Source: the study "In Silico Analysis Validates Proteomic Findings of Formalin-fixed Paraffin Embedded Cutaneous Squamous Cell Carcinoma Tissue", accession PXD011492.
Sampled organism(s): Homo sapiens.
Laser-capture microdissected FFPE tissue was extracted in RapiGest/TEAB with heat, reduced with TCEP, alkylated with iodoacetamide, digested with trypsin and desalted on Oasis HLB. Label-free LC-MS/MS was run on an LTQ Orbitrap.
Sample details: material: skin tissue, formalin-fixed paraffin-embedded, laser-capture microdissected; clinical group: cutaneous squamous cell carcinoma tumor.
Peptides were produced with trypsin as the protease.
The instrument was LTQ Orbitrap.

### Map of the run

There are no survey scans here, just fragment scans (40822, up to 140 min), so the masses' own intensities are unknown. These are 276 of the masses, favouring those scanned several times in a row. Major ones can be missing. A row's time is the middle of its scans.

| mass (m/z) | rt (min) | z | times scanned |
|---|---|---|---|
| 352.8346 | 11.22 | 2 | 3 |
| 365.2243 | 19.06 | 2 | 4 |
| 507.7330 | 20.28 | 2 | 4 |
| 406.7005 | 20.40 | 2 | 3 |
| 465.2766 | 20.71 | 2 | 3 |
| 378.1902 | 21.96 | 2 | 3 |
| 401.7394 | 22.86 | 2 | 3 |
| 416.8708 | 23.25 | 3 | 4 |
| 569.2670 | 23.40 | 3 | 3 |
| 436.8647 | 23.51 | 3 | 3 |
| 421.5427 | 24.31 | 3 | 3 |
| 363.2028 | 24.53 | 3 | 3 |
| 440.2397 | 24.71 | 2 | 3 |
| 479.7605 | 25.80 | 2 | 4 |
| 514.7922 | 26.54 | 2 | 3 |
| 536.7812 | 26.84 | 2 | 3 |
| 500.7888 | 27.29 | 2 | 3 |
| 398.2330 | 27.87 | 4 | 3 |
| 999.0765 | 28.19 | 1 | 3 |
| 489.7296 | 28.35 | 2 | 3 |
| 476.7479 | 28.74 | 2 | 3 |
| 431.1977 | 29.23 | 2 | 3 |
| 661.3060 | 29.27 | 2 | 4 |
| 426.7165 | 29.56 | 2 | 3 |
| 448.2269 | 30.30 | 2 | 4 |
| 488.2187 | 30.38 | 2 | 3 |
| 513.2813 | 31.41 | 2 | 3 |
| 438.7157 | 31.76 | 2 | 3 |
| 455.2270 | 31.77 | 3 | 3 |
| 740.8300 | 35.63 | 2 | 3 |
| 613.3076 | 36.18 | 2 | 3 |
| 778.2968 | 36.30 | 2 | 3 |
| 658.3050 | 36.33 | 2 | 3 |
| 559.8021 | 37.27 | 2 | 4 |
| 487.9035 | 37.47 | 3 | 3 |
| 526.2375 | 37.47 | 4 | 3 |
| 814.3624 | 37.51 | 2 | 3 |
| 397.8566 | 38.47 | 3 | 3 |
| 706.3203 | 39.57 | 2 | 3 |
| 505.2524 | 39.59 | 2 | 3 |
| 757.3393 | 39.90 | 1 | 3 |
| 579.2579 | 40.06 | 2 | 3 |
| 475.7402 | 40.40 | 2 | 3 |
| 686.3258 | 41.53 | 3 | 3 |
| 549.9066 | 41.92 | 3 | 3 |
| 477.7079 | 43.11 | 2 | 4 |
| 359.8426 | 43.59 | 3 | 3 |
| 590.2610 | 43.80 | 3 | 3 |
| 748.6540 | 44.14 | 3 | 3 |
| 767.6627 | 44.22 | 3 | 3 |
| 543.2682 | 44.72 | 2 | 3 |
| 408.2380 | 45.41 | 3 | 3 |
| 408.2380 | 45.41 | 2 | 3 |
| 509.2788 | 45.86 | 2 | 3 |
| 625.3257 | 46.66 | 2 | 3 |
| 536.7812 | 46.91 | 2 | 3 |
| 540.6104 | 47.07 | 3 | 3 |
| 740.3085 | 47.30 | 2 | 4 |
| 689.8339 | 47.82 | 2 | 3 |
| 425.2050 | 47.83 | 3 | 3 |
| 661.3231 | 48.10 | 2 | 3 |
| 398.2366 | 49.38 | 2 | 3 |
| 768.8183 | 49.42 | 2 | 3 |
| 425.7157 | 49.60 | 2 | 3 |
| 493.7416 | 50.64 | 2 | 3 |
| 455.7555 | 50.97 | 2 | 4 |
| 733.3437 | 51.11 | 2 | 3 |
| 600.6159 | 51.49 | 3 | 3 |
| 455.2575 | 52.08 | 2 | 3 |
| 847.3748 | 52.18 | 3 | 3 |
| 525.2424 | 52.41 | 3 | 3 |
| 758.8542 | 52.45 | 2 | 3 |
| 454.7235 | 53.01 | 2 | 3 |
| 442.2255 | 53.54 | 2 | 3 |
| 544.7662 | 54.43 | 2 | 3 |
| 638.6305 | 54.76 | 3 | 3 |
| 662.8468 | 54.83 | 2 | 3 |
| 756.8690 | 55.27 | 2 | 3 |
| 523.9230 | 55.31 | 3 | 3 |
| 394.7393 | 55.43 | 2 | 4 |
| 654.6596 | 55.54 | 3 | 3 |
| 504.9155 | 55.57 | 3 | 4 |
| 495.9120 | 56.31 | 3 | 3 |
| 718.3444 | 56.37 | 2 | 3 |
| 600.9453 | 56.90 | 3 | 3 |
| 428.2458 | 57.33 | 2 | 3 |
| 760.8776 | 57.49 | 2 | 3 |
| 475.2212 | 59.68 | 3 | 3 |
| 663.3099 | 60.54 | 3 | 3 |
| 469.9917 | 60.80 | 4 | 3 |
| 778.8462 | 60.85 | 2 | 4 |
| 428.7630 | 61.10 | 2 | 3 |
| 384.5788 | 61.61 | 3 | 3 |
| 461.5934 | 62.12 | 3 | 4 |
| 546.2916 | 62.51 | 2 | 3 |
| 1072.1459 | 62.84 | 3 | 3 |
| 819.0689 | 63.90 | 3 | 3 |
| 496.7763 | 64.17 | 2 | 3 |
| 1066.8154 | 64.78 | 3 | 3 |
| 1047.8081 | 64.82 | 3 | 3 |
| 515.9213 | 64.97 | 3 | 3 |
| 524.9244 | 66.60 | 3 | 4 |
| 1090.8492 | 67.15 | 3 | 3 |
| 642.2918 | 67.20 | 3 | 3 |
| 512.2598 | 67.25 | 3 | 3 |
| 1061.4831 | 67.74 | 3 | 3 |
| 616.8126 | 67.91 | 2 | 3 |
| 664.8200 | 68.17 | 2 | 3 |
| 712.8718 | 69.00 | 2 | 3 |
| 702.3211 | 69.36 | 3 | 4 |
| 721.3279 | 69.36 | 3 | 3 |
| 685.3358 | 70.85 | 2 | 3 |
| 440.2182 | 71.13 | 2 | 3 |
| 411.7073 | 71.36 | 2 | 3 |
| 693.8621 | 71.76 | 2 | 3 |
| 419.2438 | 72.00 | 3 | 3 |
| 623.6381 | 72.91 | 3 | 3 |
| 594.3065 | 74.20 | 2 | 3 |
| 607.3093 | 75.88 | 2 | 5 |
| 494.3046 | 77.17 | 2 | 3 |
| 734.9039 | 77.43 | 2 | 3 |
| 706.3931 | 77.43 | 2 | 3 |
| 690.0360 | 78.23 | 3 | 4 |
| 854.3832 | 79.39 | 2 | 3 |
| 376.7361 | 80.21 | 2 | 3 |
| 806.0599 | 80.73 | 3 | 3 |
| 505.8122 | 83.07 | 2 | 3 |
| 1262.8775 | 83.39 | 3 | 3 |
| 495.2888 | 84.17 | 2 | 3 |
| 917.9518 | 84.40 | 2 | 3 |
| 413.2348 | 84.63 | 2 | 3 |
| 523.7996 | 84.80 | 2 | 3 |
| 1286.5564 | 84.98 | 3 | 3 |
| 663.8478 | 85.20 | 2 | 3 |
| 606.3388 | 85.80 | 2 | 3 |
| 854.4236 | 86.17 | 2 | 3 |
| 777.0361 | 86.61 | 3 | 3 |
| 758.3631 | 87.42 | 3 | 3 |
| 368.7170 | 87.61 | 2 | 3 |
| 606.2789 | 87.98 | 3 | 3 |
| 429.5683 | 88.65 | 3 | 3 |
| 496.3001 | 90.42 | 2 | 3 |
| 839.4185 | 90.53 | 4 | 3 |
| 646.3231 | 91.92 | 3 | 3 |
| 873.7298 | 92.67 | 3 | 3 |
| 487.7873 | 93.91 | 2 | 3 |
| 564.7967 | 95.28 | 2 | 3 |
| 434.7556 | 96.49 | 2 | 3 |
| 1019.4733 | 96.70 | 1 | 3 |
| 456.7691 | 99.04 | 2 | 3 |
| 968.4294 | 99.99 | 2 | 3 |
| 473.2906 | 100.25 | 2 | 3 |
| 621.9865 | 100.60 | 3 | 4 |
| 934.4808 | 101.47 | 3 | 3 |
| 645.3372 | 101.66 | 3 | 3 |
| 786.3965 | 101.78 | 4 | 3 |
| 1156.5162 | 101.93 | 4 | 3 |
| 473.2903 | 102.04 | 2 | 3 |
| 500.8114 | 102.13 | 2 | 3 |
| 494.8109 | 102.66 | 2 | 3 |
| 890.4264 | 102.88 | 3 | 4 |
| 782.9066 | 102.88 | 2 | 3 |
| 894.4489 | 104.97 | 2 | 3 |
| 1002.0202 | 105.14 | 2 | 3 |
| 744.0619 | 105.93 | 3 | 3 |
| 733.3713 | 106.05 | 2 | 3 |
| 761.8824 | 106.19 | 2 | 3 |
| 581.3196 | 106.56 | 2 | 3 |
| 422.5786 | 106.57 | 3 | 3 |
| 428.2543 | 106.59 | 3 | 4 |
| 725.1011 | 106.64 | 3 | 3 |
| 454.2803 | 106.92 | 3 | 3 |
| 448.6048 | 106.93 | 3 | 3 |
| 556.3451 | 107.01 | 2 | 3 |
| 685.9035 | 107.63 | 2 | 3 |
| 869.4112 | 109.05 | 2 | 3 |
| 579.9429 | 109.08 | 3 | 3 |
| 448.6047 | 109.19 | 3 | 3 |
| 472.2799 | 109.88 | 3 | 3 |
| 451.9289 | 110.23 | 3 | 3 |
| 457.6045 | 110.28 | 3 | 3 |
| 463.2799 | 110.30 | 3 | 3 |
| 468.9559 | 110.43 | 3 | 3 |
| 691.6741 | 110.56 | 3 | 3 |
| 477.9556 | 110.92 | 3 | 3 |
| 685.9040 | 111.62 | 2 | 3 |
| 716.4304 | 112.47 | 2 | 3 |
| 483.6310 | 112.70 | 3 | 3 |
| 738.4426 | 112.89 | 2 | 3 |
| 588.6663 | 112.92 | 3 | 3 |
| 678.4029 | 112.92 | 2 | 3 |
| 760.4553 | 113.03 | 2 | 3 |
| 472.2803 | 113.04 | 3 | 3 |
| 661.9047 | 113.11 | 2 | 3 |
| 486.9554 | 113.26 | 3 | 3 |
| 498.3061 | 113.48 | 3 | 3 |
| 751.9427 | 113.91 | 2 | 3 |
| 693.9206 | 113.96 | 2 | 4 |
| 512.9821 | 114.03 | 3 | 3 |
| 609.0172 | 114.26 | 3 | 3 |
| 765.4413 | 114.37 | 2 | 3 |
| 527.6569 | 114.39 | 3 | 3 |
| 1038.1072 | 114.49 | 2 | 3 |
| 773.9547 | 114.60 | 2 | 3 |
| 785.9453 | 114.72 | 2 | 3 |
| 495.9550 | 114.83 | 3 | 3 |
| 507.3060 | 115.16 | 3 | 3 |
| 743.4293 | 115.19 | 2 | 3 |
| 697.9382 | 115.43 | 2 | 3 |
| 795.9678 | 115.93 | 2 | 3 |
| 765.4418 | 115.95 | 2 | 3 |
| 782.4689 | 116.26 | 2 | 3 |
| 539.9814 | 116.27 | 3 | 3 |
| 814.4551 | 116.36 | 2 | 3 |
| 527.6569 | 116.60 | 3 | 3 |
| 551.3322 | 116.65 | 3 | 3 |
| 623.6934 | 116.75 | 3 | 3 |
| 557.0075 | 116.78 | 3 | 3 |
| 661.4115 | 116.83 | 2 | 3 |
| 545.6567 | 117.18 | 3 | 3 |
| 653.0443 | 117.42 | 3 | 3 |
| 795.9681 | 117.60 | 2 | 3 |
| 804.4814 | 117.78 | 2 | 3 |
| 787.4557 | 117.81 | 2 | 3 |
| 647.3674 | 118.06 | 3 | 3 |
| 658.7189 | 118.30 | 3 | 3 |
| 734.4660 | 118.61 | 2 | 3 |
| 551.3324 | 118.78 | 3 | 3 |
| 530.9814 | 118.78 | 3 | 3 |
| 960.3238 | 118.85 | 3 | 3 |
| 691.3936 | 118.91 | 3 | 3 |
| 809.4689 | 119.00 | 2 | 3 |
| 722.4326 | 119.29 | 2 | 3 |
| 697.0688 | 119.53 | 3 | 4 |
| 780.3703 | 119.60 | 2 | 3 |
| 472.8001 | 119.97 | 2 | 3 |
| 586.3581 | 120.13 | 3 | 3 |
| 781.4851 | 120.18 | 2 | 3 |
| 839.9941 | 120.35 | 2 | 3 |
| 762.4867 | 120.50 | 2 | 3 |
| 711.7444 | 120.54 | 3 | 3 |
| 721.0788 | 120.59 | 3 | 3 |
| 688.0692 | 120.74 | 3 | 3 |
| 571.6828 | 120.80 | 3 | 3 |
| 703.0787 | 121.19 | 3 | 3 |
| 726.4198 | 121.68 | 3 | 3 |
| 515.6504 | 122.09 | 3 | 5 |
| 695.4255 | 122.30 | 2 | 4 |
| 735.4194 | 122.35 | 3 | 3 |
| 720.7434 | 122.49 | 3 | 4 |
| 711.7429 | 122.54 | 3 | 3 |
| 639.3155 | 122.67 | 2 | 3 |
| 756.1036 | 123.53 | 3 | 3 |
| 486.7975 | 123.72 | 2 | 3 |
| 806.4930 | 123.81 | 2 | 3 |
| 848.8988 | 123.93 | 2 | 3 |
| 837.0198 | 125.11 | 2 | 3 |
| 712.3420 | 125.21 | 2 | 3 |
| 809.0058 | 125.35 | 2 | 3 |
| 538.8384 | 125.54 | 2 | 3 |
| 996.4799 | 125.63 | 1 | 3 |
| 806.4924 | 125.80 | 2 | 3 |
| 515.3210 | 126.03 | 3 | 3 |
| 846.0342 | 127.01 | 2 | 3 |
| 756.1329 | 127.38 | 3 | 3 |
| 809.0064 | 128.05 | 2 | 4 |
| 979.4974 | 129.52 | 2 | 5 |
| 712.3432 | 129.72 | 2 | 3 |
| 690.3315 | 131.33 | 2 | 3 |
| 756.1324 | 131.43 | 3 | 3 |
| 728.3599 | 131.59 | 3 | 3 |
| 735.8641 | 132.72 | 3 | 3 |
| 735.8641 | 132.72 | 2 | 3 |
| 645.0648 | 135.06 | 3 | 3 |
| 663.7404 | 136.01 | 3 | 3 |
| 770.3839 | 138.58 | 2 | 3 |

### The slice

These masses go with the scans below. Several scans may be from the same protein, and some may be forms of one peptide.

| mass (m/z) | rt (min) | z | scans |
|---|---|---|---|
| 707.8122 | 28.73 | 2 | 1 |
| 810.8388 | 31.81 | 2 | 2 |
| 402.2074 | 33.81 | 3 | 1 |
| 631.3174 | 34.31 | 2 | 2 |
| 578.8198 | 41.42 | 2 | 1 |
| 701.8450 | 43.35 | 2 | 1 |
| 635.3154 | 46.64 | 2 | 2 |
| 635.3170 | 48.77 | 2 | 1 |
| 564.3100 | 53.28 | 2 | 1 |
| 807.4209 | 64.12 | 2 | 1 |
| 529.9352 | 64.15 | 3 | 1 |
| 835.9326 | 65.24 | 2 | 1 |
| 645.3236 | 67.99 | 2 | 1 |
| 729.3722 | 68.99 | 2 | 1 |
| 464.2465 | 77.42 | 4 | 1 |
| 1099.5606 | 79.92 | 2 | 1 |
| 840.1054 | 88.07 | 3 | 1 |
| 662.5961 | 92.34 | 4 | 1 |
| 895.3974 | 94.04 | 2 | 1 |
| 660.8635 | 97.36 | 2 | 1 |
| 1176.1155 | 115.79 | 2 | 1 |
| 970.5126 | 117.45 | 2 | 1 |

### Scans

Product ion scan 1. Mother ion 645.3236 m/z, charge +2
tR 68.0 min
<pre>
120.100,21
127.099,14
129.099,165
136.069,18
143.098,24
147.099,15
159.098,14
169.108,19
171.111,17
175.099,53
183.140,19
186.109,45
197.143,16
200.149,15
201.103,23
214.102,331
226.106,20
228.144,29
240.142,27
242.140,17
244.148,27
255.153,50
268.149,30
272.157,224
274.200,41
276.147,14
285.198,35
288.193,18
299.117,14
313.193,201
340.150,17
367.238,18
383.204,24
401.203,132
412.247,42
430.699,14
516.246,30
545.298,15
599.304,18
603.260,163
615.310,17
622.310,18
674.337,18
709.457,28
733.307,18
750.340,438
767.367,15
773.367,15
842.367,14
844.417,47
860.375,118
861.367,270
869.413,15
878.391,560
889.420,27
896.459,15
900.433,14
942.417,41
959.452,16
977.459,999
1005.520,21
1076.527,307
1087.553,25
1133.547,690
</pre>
Matched peaks: y3 at 401.203; y4 at 516.246; y5 at 603.260; y6 at 750.340; y7 at 878.391; y8 at 977.459; y9 at 1076.527; y10 at 1133.547; b3 at 313.193; b4 at 412.247; b8 at 889.420; y3-H2O at 383.204; y6-NH3 at 733.307; y7-H2O at 860.375; y7-NH3 at 861.367; y7-H2O(2+) at 430.699; y8-H2O at 959.452; a1 at 129.099
Matches:
* (cam)-VGVVQFSDEPR	0.85

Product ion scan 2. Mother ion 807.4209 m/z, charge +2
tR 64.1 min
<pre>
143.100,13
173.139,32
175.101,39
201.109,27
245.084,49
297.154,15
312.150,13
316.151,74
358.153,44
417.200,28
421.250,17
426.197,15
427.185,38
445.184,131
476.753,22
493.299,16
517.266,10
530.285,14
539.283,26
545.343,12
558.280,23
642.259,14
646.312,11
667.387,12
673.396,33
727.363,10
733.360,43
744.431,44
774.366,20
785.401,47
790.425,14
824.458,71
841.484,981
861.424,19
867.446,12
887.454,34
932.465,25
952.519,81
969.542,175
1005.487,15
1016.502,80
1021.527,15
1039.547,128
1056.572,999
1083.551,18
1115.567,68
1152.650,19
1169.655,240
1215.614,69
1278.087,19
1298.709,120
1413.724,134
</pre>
Matched peaks: y4 at 545.343; y5 at 673.396; y6 at 744.431; y7 at 841.484; y7(2+) at 421.250; y8 at 969.542; y9 at 1056.572; y10 at 1169.655; y11 at 1298.709; y12 at 1413.724; b3 at 316.151; b5 at 558.280; y7-NH3 at 824.458; y8-NH3 at 952.519; y9-NH3 at 1039.547; b4-H2O at 427.185; int QPA at 297.154; int PAQE at 426.197; int PAQEL at 539.283
Matches:
* SLDEISQPAQELKR	0.99

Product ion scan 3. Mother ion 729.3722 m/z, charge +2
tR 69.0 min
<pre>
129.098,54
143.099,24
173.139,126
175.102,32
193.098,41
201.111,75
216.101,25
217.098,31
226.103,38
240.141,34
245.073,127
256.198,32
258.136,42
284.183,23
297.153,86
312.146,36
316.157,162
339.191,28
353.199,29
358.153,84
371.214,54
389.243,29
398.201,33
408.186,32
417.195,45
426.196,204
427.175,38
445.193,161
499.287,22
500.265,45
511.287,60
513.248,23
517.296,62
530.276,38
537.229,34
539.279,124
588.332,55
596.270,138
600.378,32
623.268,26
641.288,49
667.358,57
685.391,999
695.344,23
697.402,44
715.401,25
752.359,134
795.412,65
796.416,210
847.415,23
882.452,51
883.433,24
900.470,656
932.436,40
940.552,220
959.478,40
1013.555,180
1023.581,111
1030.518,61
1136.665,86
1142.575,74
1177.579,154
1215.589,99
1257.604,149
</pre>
Against scan 2, this peptide measures about 156.10 Da lighter. Shifted by that mass: scan 2's y4 to 389.243 (y3 here), y5 to 517.296 (y4 here), y6 to 588.332 (y5 here), y7 to 685.391 (y6 here), y9 to 900.470 (y8 here).
Matched peaks: y3 at 389.243; y4 at 517.296; y5 at 588.332; y6 at 685.391; y8 at 900.470; y9 at 1013.555; b4 at 445.193; y4-H2O at 499.287; y4-NH3 at 500.265; y7-NH3 at 796.416; y8-H2O at 882.452; b4-H2O at 427.175; a4 at 417.195; int QPA at 297.153; int PAQE at 426.196; int PAQEL at 539.279
Matches:
* SLDEISQPAQELK	0.99

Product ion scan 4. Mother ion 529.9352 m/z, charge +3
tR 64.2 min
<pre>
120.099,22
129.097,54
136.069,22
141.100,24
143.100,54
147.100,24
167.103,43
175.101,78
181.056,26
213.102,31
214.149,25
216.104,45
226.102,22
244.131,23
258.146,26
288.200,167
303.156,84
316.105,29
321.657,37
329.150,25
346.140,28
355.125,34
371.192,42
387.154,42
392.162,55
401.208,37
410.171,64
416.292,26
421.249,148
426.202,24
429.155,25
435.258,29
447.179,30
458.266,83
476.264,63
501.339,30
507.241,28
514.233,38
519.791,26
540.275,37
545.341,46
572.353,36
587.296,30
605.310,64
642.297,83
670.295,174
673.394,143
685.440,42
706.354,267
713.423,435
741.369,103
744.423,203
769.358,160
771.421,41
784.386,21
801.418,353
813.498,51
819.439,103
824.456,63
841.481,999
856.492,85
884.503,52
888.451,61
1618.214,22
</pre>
Matched peaks: y4 at 476.264; y5 at 605.310; y5(2+) at 303.156; y6 at 706.354; y7 at 819.439; b3 at 410.171; b5 at 670.295; b6 at 769.358; y4-H2O at 458.266; y5-H2O at 587.296; y7-H2O at 801.418; b3-H2O at 392.162; a5 at 642.297
Matches:
* (cam)-SQHPYVLTEDTLK	0.40
* SQH(cam)PYVLTEDTLK	0.30

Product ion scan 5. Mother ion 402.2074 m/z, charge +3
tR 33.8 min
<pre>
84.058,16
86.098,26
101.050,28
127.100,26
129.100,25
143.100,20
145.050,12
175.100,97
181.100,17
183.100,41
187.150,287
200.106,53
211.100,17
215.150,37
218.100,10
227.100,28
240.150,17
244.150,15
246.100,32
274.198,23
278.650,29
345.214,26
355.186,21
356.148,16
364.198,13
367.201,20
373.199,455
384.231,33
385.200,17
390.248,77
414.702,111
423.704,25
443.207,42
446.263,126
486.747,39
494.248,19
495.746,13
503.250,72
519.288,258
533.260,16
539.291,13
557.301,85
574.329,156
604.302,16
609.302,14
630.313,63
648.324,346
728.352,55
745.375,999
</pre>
Matched peaks: y3 at 390.248; y4 at 519.288; y5 at 648.324; y6 at 745.375; y6(2+) at 373.199; y9(2+) at 495.746; b6 at 557.301; y5-H2O at 630.313; y6-NH3 at 728.352; y9-H2O(2+) at 486.747; b6-H2O at 539.291; int PE at 227.100; int PEE at 356.148; L/I immonium at 86.098
Matches:
* TLSGTPEESKR	0.99

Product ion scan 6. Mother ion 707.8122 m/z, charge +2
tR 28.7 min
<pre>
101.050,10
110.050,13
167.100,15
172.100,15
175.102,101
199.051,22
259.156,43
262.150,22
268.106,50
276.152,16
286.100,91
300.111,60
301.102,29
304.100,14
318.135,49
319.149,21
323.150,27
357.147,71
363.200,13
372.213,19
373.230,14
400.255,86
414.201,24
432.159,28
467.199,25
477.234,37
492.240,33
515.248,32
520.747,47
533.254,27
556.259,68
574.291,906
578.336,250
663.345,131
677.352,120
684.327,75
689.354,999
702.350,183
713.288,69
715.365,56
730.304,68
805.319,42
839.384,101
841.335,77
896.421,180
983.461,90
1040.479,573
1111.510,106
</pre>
Matched peaks: y2 at 262.150; y4 at 477.234; y5 at 574.291; y6 at 702.350; y8 at 896.421; y9 at 983.461; y9(2+) at 492.240; y10 at 1040.479; y10(2+) at 520.747; y11 at 1111.510; y11(2+) at 556.259; b8 at 713.288; b8(2+) at 357.147; b9 at 841.335; y6-H2O at 684.327; b3-H2O at 286.100
Matches:
* (ac)-SSSAGSGHQPSQSR	0.99

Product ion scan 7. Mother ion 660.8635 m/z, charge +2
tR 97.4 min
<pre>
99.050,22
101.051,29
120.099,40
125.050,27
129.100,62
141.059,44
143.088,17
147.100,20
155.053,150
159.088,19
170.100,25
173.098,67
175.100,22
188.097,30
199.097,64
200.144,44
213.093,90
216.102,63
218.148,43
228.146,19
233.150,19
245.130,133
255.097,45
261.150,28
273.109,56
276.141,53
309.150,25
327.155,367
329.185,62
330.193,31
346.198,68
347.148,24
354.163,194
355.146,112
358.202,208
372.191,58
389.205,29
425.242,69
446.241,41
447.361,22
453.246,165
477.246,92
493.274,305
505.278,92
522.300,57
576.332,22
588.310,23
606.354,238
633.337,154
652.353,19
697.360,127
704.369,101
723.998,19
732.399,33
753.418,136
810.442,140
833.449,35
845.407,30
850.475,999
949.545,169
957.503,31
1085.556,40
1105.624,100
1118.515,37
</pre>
Matched peaks: y2 at 218.148; y4 at 493.274; y5 at 606.354; y6 at 753.418; y7 at 850.475; y8 at 949.545; y10 at 1105.624; b2 at 216.102; b4 at 372.191; y3-NH3 at 329.185; y7-NH3 at 833.449; b5-H2O at 453.246; b7-H2O at 697.360; b8-H2O at 810.442; b9-H2O at 957.503; b10-H2O at 1085.556; parent-NH3(2+) at 652.353; int PFIF at 505.278; int PFIFQ at 633.337; int PFIFQA at 704.369
Matches:
* QSGVVPFIFQAK	0.99

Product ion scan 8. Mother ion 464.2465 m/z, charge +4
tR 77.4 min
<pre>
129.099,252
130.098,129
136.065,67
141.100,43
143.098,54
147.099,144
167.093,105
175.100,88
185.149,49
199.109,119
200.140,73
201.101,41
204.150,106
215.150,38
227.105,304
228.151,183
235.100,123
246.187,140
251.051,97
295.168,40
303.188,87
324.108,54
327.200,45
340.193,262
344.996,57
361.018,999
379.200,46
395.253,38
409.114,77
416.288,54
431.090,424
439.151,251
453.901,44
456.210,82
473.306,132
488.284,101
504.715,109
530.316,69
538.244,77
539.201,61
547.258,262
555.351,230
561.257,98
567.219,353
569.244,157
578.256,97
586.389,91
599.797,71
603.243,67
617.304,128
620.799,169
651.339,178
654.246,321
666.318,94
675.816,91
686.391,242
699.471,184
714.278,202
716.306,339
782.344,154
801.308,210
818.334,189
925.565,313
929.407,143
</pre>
Matched peaks: y4 at 473.306; y5 at 586.389; y6 at 699.471; y8 at 925.565; b5 at 714.278; b6 at 801.308; b7 at 929.407; b9(2+) at 578.256; b9-H2O(2+) at 569.244
Matches:
* (cam)-FDEHQSKPEILNLVK	0.15
* FDEH(cam)QSKPEILNLVK	0.15

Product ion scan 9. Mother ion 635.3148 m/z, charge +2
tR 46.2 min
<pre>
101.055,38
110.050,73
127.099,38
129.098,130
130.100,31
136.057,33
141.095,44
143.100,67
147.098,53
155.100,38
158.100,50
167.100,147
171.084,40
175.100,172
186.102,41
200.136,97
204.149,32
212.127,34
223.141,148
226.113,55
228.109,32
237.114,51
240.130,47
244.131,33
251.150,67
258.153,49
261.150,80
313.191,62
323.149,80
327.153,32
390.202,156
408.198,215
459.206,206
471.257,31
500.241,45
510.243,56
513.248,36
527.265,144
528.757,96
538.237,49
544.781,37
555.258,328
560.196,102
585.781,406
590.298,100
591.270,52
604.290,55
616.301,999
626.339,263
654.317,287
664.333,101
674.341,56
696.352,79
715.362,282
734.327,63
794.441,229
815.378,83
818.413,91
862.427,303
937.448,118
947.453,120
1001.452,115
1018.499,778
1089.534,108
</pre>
Matched peaks: y4 at 390.202; y6 at 616.301; y7 at 715.362; y8 at 862.427; y9(2+) at 528.757; y10(2+) at 585.781; b3 at 408.198; b4 at 555.258; b5 at 654.317; b4-NH3 at 538.237; a4 at 527.265
Matches:
* VNH(cam)FVPEAGSR	0.85

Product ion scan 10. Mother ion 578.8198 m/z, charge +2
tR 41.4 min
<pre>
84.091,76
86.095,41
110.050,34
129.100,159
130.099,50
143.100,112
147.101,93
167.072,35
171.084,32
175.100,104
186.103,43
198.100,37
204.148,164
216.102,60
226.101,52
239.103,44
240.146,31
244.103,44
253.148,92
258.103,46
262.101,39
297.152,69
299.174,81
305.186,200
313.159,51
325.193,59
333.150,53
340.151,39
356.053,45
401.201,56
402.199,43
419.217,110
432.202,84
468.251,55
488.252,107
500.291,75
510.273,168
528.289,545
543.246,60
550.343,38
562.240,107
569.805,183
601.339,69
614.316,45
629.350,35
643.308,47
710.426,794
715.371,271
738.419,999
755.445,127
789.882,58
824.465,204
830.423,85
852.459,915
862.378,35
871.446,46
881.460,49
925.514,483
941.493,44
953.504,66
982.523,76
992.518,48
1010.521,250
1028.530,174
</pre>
Matched peaks: y3 at 305.186; y4 at 419.217; y6 at 629.350; y9 at 830.423; b5 at 528.289; b7 at 738.419; b8 at 852.459; b9 at 953.504; b10 at 1010.521; y1-H2O at 129.100; y4-H2O at 401.201; y4-NH3 at 402.199; b5-H2O at 510.273; b9-H2O(2+) at 468.251; b10-H2O at 992.518; a5 at 500.291; a7 at 710.426; a8 at 824.465; a9 at 925.514; parent-H2O(2+) at 569.805; L/I immonium at 86.095
Matches:
* (cam)-LRGGSPLNTGK	0.50

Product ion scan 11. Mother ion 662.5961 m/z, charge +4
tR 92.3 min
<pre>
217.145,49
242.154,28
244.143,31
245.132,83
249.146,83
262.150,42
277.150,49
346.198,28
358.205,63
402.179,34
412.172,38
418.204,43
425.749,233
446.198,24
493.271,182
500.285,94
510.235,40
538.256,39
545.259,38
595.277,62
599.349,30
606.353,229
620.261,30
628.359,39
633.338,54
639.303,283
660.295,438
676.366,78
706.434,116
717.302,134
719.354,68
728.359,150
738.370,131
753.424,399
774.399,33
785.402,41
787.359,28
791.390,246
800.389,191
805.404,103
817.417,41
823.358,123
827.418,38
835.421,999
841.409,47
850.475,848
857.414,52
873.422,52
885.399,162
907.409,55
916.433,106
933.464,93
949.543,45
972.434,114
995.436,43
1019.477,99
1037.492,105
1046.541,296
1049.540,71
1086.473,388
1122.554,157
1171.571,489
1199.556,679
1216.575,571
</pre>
Compared with scan 7, the neutral mass is about 1326.64 Da heavier. Shared peaks include that scan's y4, y5, y6, y7 and y8.
Matched peaks: y4 at 493.271; y5 at 606.353; y6 at 753.424; y7 at 850.475; y7(2+) at 425.749; y8 at 949.543; b4 at 446.198; b5 at 545.259; b6 at 660.295; b7 at 717.302; b9 at 885.399; b10 at 972.434; b11 at 1086.473; b12 at 1199.556; b14(2+) at 728.359; b16(2+) at 800.389; b14-H2O(2+) at 719.354; b16-H2O(2+) at 791.390; b17-NH3(2+) at 841.409; a4 at 418.204; int PFIFQ at 633.338
Matches:
* SSDRVDGPASNLKQSGVVPFIFQAK	0.99

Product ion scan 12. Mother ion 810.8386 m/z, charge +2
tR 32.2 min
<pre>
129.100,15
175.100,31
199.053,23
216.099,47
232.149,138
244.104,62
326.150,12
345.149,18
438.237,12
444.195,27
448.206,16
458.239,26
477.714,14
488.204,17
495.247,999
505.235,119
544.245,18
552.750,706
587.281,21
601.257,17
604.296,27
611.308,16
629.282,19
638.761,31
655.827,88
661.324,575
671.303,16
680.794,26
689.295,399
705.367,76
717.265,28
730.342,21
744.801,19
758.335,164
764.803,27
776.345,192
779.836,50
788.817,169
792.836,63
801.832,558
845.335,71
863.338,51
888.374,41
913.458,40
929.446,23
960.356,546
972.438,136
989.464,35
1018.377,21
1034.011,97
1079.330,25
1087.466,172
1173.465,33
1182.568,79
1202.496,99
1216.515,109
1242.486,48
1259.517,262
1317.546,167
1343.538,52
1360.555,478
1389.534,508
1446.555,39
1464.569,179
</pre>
Matched peaks: y4 at 448.206; y5 at 505.235; y6 at 604.296; y7 at 661.324; y8 at 776.345; y10 at 989.464; y11(2+) at 552.750; y14(2+) at 689.295; b8 at 845.335; b9 at 960.356; b12 at 1173.465; b14 at 1389.534; b15 at 1446.555; y5-NH3 at 488.204; y6-NH3 at 587.281; y8-H2O at 758.335; y10-NH3 at 972.438; y11-NH3 at 1087.466; y12-NH3 at 1202.496; y12-H2O(2+) at 601.257; y13-NH3 at 1259.517; y14-NH3 at 1360.555; y15-H2O(2+) at 744.801; b13-H2O at 1242.486; a2 at 216.099; parent-H2O(2+) at 801.832
Matches:
* (cam)-GETGDDGRDGVGSEGR	0.65
* GE(cam)TGDDGRDGVGSEGR	0.05

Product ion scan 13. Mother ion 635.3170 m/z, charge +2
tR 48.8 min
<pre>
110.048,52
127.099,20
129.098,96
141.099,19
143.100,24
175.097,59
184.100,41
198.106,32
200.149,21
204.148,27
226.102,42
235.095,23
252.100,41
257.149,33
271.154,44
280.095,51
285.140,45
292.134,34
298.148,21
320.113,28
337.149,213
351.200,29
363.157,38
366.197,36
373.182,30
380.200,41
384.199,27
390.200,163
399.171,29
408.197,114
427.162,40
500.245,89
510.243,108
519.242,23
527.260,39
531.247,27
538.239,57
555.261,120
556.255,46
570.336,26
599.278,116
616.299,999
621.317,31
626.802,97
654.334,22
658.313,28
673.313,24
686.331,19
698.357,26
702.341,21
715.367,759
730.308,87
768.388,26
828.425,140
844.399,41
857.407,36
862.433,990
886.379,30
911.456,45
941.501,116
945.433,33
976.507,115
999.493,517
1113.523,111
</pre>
Same precursor as scan 9, but 3 min later. A modification may sit on another residue here, which would move the fragments between the two sites. The peaks in common include that scan's b3, b4, y4, y6, y7 and y8.
Matched peaks: y4 at 390.200; y5 at 519.242; y6 at 616.299; y7 at 715.367; y8 at 862.433; y9 at 999.493; y9(2+) at 500.245; y10 at 1113.523; b3 at 408.197; b4 at 555.261; b5 at 654.334; y4-NH3 at 373.182; y6-NH3 at 599.278; y7-NH3 at 698.357; b4-NH3 at 538.239; a3 at 380.200; parent-NH3(2+) at 626.802; int HFV at 384.199; int NHF at 399.171
Matches:
* (cam)-VNHFVPEAGSR	0.85

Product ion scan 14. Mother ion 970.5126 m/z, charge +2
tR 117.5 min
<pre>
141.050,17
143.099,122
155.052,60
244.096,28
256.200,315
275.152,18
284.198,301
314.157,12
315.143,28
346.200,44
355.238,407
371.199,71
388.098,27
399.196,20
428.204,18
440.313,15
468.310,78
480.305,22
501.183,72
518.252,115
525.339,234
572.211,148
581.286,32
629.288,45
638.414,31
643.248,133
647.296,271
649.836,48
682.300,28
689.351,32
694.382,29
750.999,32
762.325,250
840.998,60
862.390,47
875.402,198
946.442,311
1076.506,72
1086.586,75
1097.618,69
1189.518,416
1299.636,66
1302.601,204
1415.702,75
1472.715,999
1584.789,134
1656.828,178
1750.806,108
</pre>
Matched peaks: y3 at 346.200; y5 at 518.252; y6 at 647.296; y7 at 762.325; y8 at 875.402; y9 at 946.442; y11 at 1189.518; y12 at 1302.601; y13 at 1415.702; y14 at 1472.715; y16 at 1656.828; b2 at 284.198; b3 at 355.238; b4 at 468.310; b5 at 525.339; b6 at 638.414; y6-H2O at 629.288; a2 at 256.200
Matches:
* (cam)-ILAIGLINEALDEGDAQK	0.70

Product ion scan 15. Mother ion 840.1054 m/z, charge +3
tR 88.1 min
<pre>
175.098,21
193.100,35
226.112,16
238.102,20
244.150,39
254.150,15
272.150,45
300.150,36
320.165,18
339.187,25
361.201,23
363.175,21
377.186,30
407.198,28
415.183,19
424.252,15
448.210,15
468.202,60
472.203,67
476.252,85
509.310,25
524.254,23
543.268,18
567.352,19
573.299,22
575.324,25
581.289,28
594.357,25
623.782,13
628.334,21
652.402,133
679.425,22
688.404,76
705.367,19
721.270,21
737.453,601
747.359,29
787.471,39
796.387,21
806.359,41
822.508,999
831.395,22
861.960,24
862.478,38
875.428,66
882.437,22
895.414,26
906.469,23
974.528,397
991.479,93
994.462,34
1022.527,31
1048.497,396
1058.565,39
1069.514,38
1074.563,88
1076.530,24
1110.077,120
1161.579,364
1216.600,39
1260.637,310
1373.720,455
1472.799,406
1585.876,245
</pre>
Matched peaks: y4 at 476.252; y7 at 806.359; y9 at 991.479; y10 at 1048.497; y11 at 1161.579; y11(2+) at 581.289; y12 at 1260.637; y13 at 1373.720; y14 at 1472.799; y15 at 1585.876; y16(2+) at 861.960; y18(2+) at 974.528; y21(2+) at 1110.077; b2 at 300.150; b3 at 415.183; b4 at 472.203; b7 at 796.387; b10(2+) at 573.299; int GVP at 254.150; int PQH at 363.175; int PQHLV at 575.324
Matches:
* (cam)-IEDGVPQHLVLVLGGKSQDDVSR	0.70

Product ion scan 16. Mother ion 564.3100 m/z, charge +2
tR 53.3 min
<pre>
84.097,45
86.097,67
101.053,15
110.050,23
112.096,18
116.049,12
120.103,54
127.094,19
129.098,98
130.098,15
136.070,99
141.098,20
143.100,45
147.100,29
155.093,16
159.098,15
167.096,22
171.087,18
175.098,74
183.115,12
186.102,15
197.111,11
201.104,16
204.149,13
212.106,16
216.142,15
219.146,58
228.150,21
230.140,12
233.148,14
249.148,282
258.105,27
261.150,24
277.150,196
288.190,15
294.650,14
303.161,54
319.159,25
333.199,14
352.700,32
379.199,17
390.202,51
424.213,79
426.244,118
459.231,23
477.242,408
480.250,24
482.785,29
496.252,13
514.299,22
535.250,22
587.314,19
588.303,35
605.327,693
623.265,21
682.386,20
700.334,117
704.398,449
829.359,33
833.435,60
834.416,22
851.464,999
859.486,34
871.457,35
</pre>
Matched peaks: y4 at 390.202; y5 at 477.242; y6 at 605.327; y7 at 704.398; y7(2+) at 352.700; y8 at 851.464; y8(2+) at 426.244; y9(2+) at 482.785; b2 at 277.150; b3 at 424.213; y5-H2O at 459.231; y6-H2O at 587.314; y6-NH3 at 588.303; y6-NH3(2+) at 294.650; L/I immonium at 86.097
Matches:
* YIFVKSAGSR	0.99

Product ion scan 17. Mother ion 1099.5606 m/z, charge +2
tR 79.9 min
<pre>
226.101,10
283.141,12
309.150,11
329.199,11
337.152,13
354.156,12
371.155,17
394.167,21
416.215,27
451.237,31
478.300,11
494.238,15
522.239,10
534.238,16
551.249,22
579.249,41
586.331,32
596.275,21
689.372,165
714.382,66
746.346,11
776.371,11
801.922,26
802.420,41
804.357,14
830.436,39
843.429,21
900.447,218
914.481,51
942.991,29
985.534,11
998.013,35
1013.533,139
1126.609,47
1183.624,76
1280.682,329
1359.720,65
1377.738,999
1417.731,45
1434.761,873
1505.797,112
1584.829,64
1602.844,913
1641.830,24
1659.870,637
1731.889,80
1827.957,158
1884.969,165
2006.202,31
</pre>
Matched peaks: none
Matches: none found

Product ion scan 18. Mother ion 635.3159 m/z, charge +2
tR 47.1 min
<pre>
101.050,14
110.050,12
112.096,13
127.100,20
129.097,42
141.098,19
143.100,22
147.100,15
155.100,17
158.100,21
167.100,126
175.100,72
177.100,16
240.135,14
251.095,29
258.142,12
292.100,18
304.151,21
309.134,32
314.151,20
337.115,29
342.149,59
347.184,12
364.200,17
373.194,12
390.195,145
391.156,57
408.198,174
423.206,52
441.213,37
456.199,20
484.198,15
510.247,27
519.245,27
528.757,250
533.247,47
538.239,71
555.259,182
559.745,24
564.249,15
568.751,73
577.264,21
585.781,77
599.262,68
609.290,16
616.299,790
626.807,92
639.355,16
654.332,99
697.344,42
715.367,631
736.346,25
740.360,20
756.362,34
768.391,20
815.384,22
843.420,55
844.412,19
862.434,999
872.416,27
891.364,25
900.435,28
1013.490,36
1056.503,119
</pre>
The same precursor as scan 13, but 2 min earlier. A modification may sit on another residue here, which would move the fragments between the two sites. Shared peaks include scan 13's b3, b4, b5, y5, y6, y7 and y8.
Matched peaks: y5 at 519.245; y6 at 616.299; y7 at 715.367; y8 at 862.434; y9 at 1056.503; y9(2+) at 528.757; y10(2+) at 585.781; b3 at 408.198; b4 at 555.259; b5 at 654.332; y6-NH3 at 599.262; y7-H2O at 697.344; y8-H2O at 844.412; y8-NH3(2+) at 423.206; y10-NH3(2+) at 577.264; b3-H2O at 390.195; b4-NH3 at 538.239; parent-NH3(2+) at 626.807
Matches:
* VNH(cam)FVPEAGSR	0.90

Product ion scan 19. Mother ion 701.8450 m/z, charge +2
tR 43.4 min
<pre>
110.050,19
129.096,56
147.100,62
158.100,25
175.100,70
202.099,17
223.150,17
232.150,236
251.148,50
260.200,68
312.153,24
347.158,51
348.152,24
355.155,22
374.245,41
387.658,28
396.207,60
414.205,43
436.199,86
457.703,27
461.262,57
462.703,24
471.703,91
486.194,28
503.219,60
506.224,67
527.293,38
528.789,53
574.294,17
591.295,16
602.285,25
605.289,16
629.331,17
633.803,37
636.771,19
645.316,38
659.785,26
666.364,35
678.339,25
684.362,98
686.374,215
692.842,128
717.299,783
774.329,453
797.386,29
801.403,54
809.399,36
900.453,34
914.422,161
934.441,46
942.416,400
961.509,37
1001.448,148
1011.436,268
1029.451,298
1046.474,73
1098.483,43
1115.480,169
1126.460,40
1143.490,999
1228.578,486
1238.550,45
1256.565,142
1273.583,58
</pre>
Matched peaks: y2 at 260.200; y3 at 374.245; y4 at 461.262; y7 at 686.374; y8 at 801.403; y9 at 900.453; y10(2+) at 528.789; b4 at 503.219; b5 at 602.285; b6 at 717.299; b7 at 774.329; b8(2+) at 436.199; b9 at 942.416; b10 at 1029.451; b11 at 1143.490; b12 at 1256.565; b4-NH3 at 486.194; b9-H2O(2+) at 462.703; b10-H2O at 1011.436; b10-H2O(2+) at 506.224; b11-NH3 at 1126.460; b12-H2O at 1238.550; a5 at 574.294; a9 at 914.422; a12 at 1228.578; parent-H2O(2+) at 692.842
Matches:
* (cam)-SSDRVDGPASNLK	0.70

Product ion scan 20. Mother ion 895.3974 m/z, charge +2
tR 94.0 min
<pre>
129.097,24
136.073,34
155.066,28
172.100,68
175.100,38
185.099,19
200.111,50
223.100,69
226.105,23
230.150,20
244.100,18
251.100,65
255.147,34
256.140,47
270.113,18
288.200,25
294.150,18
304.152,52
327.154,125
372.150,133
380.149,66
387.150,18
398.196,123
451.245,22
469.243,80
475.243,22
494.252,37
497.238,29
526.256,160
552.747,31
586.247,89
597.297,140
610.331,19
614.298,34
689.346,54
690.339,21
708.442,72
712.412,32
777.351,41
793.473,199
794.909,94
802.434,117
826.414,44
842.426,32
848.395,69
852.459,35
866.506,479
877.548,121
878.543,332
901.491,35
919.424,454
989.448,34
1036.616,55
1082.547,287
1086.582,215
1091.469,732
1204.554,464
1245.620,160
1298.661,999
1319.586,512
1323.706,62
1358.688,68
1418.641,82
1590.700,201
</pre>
Matched peaks: y4 at 614.298; y5 at 777.351; y6 at 848.395; y7 at 919.424; y9 at 1091.469; y10 at 1204.554; y11 at 1319.586; y12 at 1418.641; y14 at 1590.700; b4 at 372.150; b6 at 586.247; int GDVD at 387.150; Y immonium at 136.073
Matches:
* (cam)-AAGDVDIGDAAYYFER	0.70

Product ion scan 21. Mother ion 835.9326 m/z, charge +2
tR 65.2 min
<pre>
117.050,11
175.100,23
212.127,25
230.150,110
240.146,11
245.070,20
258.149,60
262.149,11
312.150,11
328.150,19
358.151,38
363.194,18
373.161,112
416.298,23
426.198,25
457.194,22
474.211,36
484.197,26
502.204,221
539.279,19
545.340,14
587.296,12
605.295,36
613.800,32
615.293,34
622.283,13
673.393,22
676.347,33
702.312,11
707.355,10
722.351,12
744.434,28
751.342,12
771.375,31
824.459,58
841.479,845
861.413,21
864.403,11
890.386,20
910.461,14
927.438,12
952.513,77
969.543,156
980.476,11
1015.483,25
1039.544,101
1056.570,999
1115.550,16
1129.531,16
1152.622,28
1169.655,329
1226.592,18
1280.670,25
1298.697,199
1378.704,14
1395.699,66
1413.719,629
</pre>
Relative to scan 2, this peptide measures about 57.02 Da heavier. Recurring here: that scan's y5, y6, y7, y8, y9, y10, y11 and y12. Moved by the same mass: scan 2's b5 to 615.293.
Matched peaks: y3 at 416.298; y4 at 545.340; y5 at 673.393; y6 at 744.434; y7 at 841.479; y8 at 969.543; y9 at 1056.570; y10 at 1169.655; y11 at 1298.697; y12 at 1413.719; y12(2+) at 707.355; b4 at 502.204; b5 at 615.293; b8 at 927.438; y7-NH3 at 824.459; y8-NH3 at 952.513; y9-NH3 at 1039.544; y10-NH3 at 1152.622; y11-H2O at 1280.670; y12-H2O at 1395.699; b4-H2O at 484.197; b9-H2O at 980.476; a2 at 230.150; a5 at 587.296; int PAQE at 426.198; int PAQEL at 539.279
Matches:
* (cam)-SLDEISQPAQELKR	0.60

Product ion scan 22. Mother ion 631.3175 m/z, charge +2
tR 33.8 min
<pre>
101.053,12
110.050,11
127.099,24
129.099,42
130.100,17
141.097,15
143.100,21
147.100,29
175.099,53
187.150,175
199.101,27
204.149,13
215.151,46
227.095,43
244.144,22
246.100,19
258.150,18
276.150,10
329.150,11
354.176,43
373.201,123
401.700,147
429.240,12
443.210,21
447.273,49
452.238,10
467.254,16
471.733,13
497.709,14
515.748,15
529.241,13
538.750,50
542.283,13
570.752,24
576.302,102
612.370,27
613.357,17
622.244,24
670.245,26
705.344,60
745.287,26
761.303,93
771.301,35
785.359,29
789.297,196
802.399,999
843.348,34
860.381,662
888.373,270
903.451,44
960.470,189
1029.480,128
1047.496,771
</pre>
Compared with scan 5, the neutral mass is about 57.02 Da heavier. Shifted by that mass, divided by the ion's charge: scan 5's y3 to 447.273, y4 to 576.302, y5 to 705.344, y6 to 802.399, y6(2+) to 401.700.
Matched peaks: y3 at 447.273; y4 at 576.302; y5 at 705.344; y6 at 802.399; y6(2+) at 401.700; y7 at 903.451; y7(2+) at 452.238; y8 at 960.470; y9 at 1047.496; y6-NH3 at 785.359; y8-H2O(2+) at 471.733; y9-H2O at 1029.480; y9-NH3(2+) at 515.748
Matches:
* TLSGTPEESK(cam)R	0.65
* TLSGTPEE(cam)SKR	0.05

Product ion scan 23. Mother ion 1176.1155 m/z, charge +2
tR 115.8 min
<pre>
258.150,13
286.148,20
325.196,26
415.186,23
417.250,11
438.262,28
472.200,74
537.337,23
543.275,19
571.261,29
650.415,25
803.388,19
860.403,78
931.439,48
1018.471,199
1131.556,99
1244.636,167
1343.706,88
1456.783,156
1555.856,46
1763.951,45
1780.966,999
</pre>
Matched peaks: y7 at 803.388; y8 at 860.403; y9 at 931.439; y10 at 1018.471; y11 at 1131.556; y12 at 1244.636; y13 at 1343.706; y14 at 1456.783; y15 at 1555.856; y17 at 1780.966; b4 at 472.200; b5 at 571.261; y17-NH3 at 1763.951; a5 at 543.275; int PQVLV at 537.337; int PQVLVL at 650.415
Matches:
* (cam)-VEEGVPQVLVLISAGPSSDEIR	0.60
* VEE(cam)GVPQVLVLISAGPSSDEIR	0.05
* VE(cam)EGVPQVLVLISAGPSSDEIR	0.05

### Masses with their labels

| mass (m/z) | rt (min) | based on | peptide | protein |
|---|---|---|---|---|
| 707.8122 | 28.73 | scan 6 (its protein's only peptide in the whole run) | (ac)-SSSAGSGHQPSQSR | EIF4EBP2 (rests on one peptide) |
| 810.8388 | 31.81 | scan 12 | (cam)-GETGDDGRDGVGSEGR (uncertain) | COL6A3, if the peptide is right |
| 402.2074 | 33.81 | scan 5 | TLSGTPEESKR | a variant or close relative of COL6A3 |
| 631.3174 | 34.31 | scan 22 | TLSGTPEESK(cam)R (uncertain) | a variant or close relative of COL6A3, if the peptide is right |
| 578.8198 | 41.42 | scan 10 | (cam)-LRGGSPLNTGK (only a guess) | COL6A3, if the peptide is right |
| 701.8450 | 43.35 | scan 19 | (cam)-SSDRVDGPASNLK (uncertain) | COL6A3, if the peptide is right |
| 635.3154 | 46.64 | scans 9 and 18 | VNH(cam)FVPEAGSR | COL6A3 |
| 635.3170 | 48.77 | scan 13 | (cam)-VNHFVPEAGSR | COL6A3 |
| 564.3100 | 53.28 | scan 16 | YIFVKSAGSR | COL6A3 |
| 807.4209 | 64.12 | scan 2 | SLDEISQPAQELKR | COL6A3 |
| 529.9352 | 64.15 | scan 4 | (cam)-SQHPYVLTEDTLK (only a guess) | COL6A3, if the peptide is right |
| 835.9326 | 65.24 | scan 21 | (cam)-SLDEISQPAQELKR (uncertain) | COL6A3, if the peptide is right |
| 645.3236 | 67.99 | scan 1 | (cam)-VGVVQFSDEPR | COL6A3 |
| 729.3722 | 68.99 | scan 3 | SLDEISQPAQELK | COL6A3 |
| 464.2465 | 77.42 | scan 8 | (cam)-FDEHQSKPEILNLVK (only a guess) | COL6A3, if the peptide is right |
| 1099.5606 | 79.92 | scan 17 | no label | - |
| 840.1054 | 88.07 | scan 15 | (cam)-IEDGVPQHLVLVLGGKSQDDVSR (uncertain) | COL6A3, if the peptide is right |
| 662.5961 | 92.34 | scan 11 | SSDRVDGPASNLKQSGVVPFIFQAK | COL6A3 |
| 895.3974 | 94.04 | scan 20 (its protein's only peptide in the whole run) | (cam)-AAGDVDIGDAAYYFER (uncertain) | TACSTD2, if the peptide is right (rests on one peptide) |
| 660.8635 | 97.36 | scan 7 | QSGVVPFIFQAK | COL6A3 |
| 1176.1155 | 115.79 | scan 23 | (cam)-VEEGVPQVLVLISAGPSSDEIR (uncertain) | COL6A3, if the peptide is right |
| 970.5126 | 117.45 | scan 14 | (cam)-ILAIGLINEALDEGDAQK (uncertain) | IQGAP1, if the peptide is right |

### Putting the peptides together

- Scans 1, 2, 3, 5, 7, 9, 11, 13, 16 and 18: 8 peptides of Collagen alpha-3(VI) chain (COL6A3, P12111) or of its close relatives. Scans 4, 8, 10, 12, 15, 19, 21, 22 and 23 may belong here too.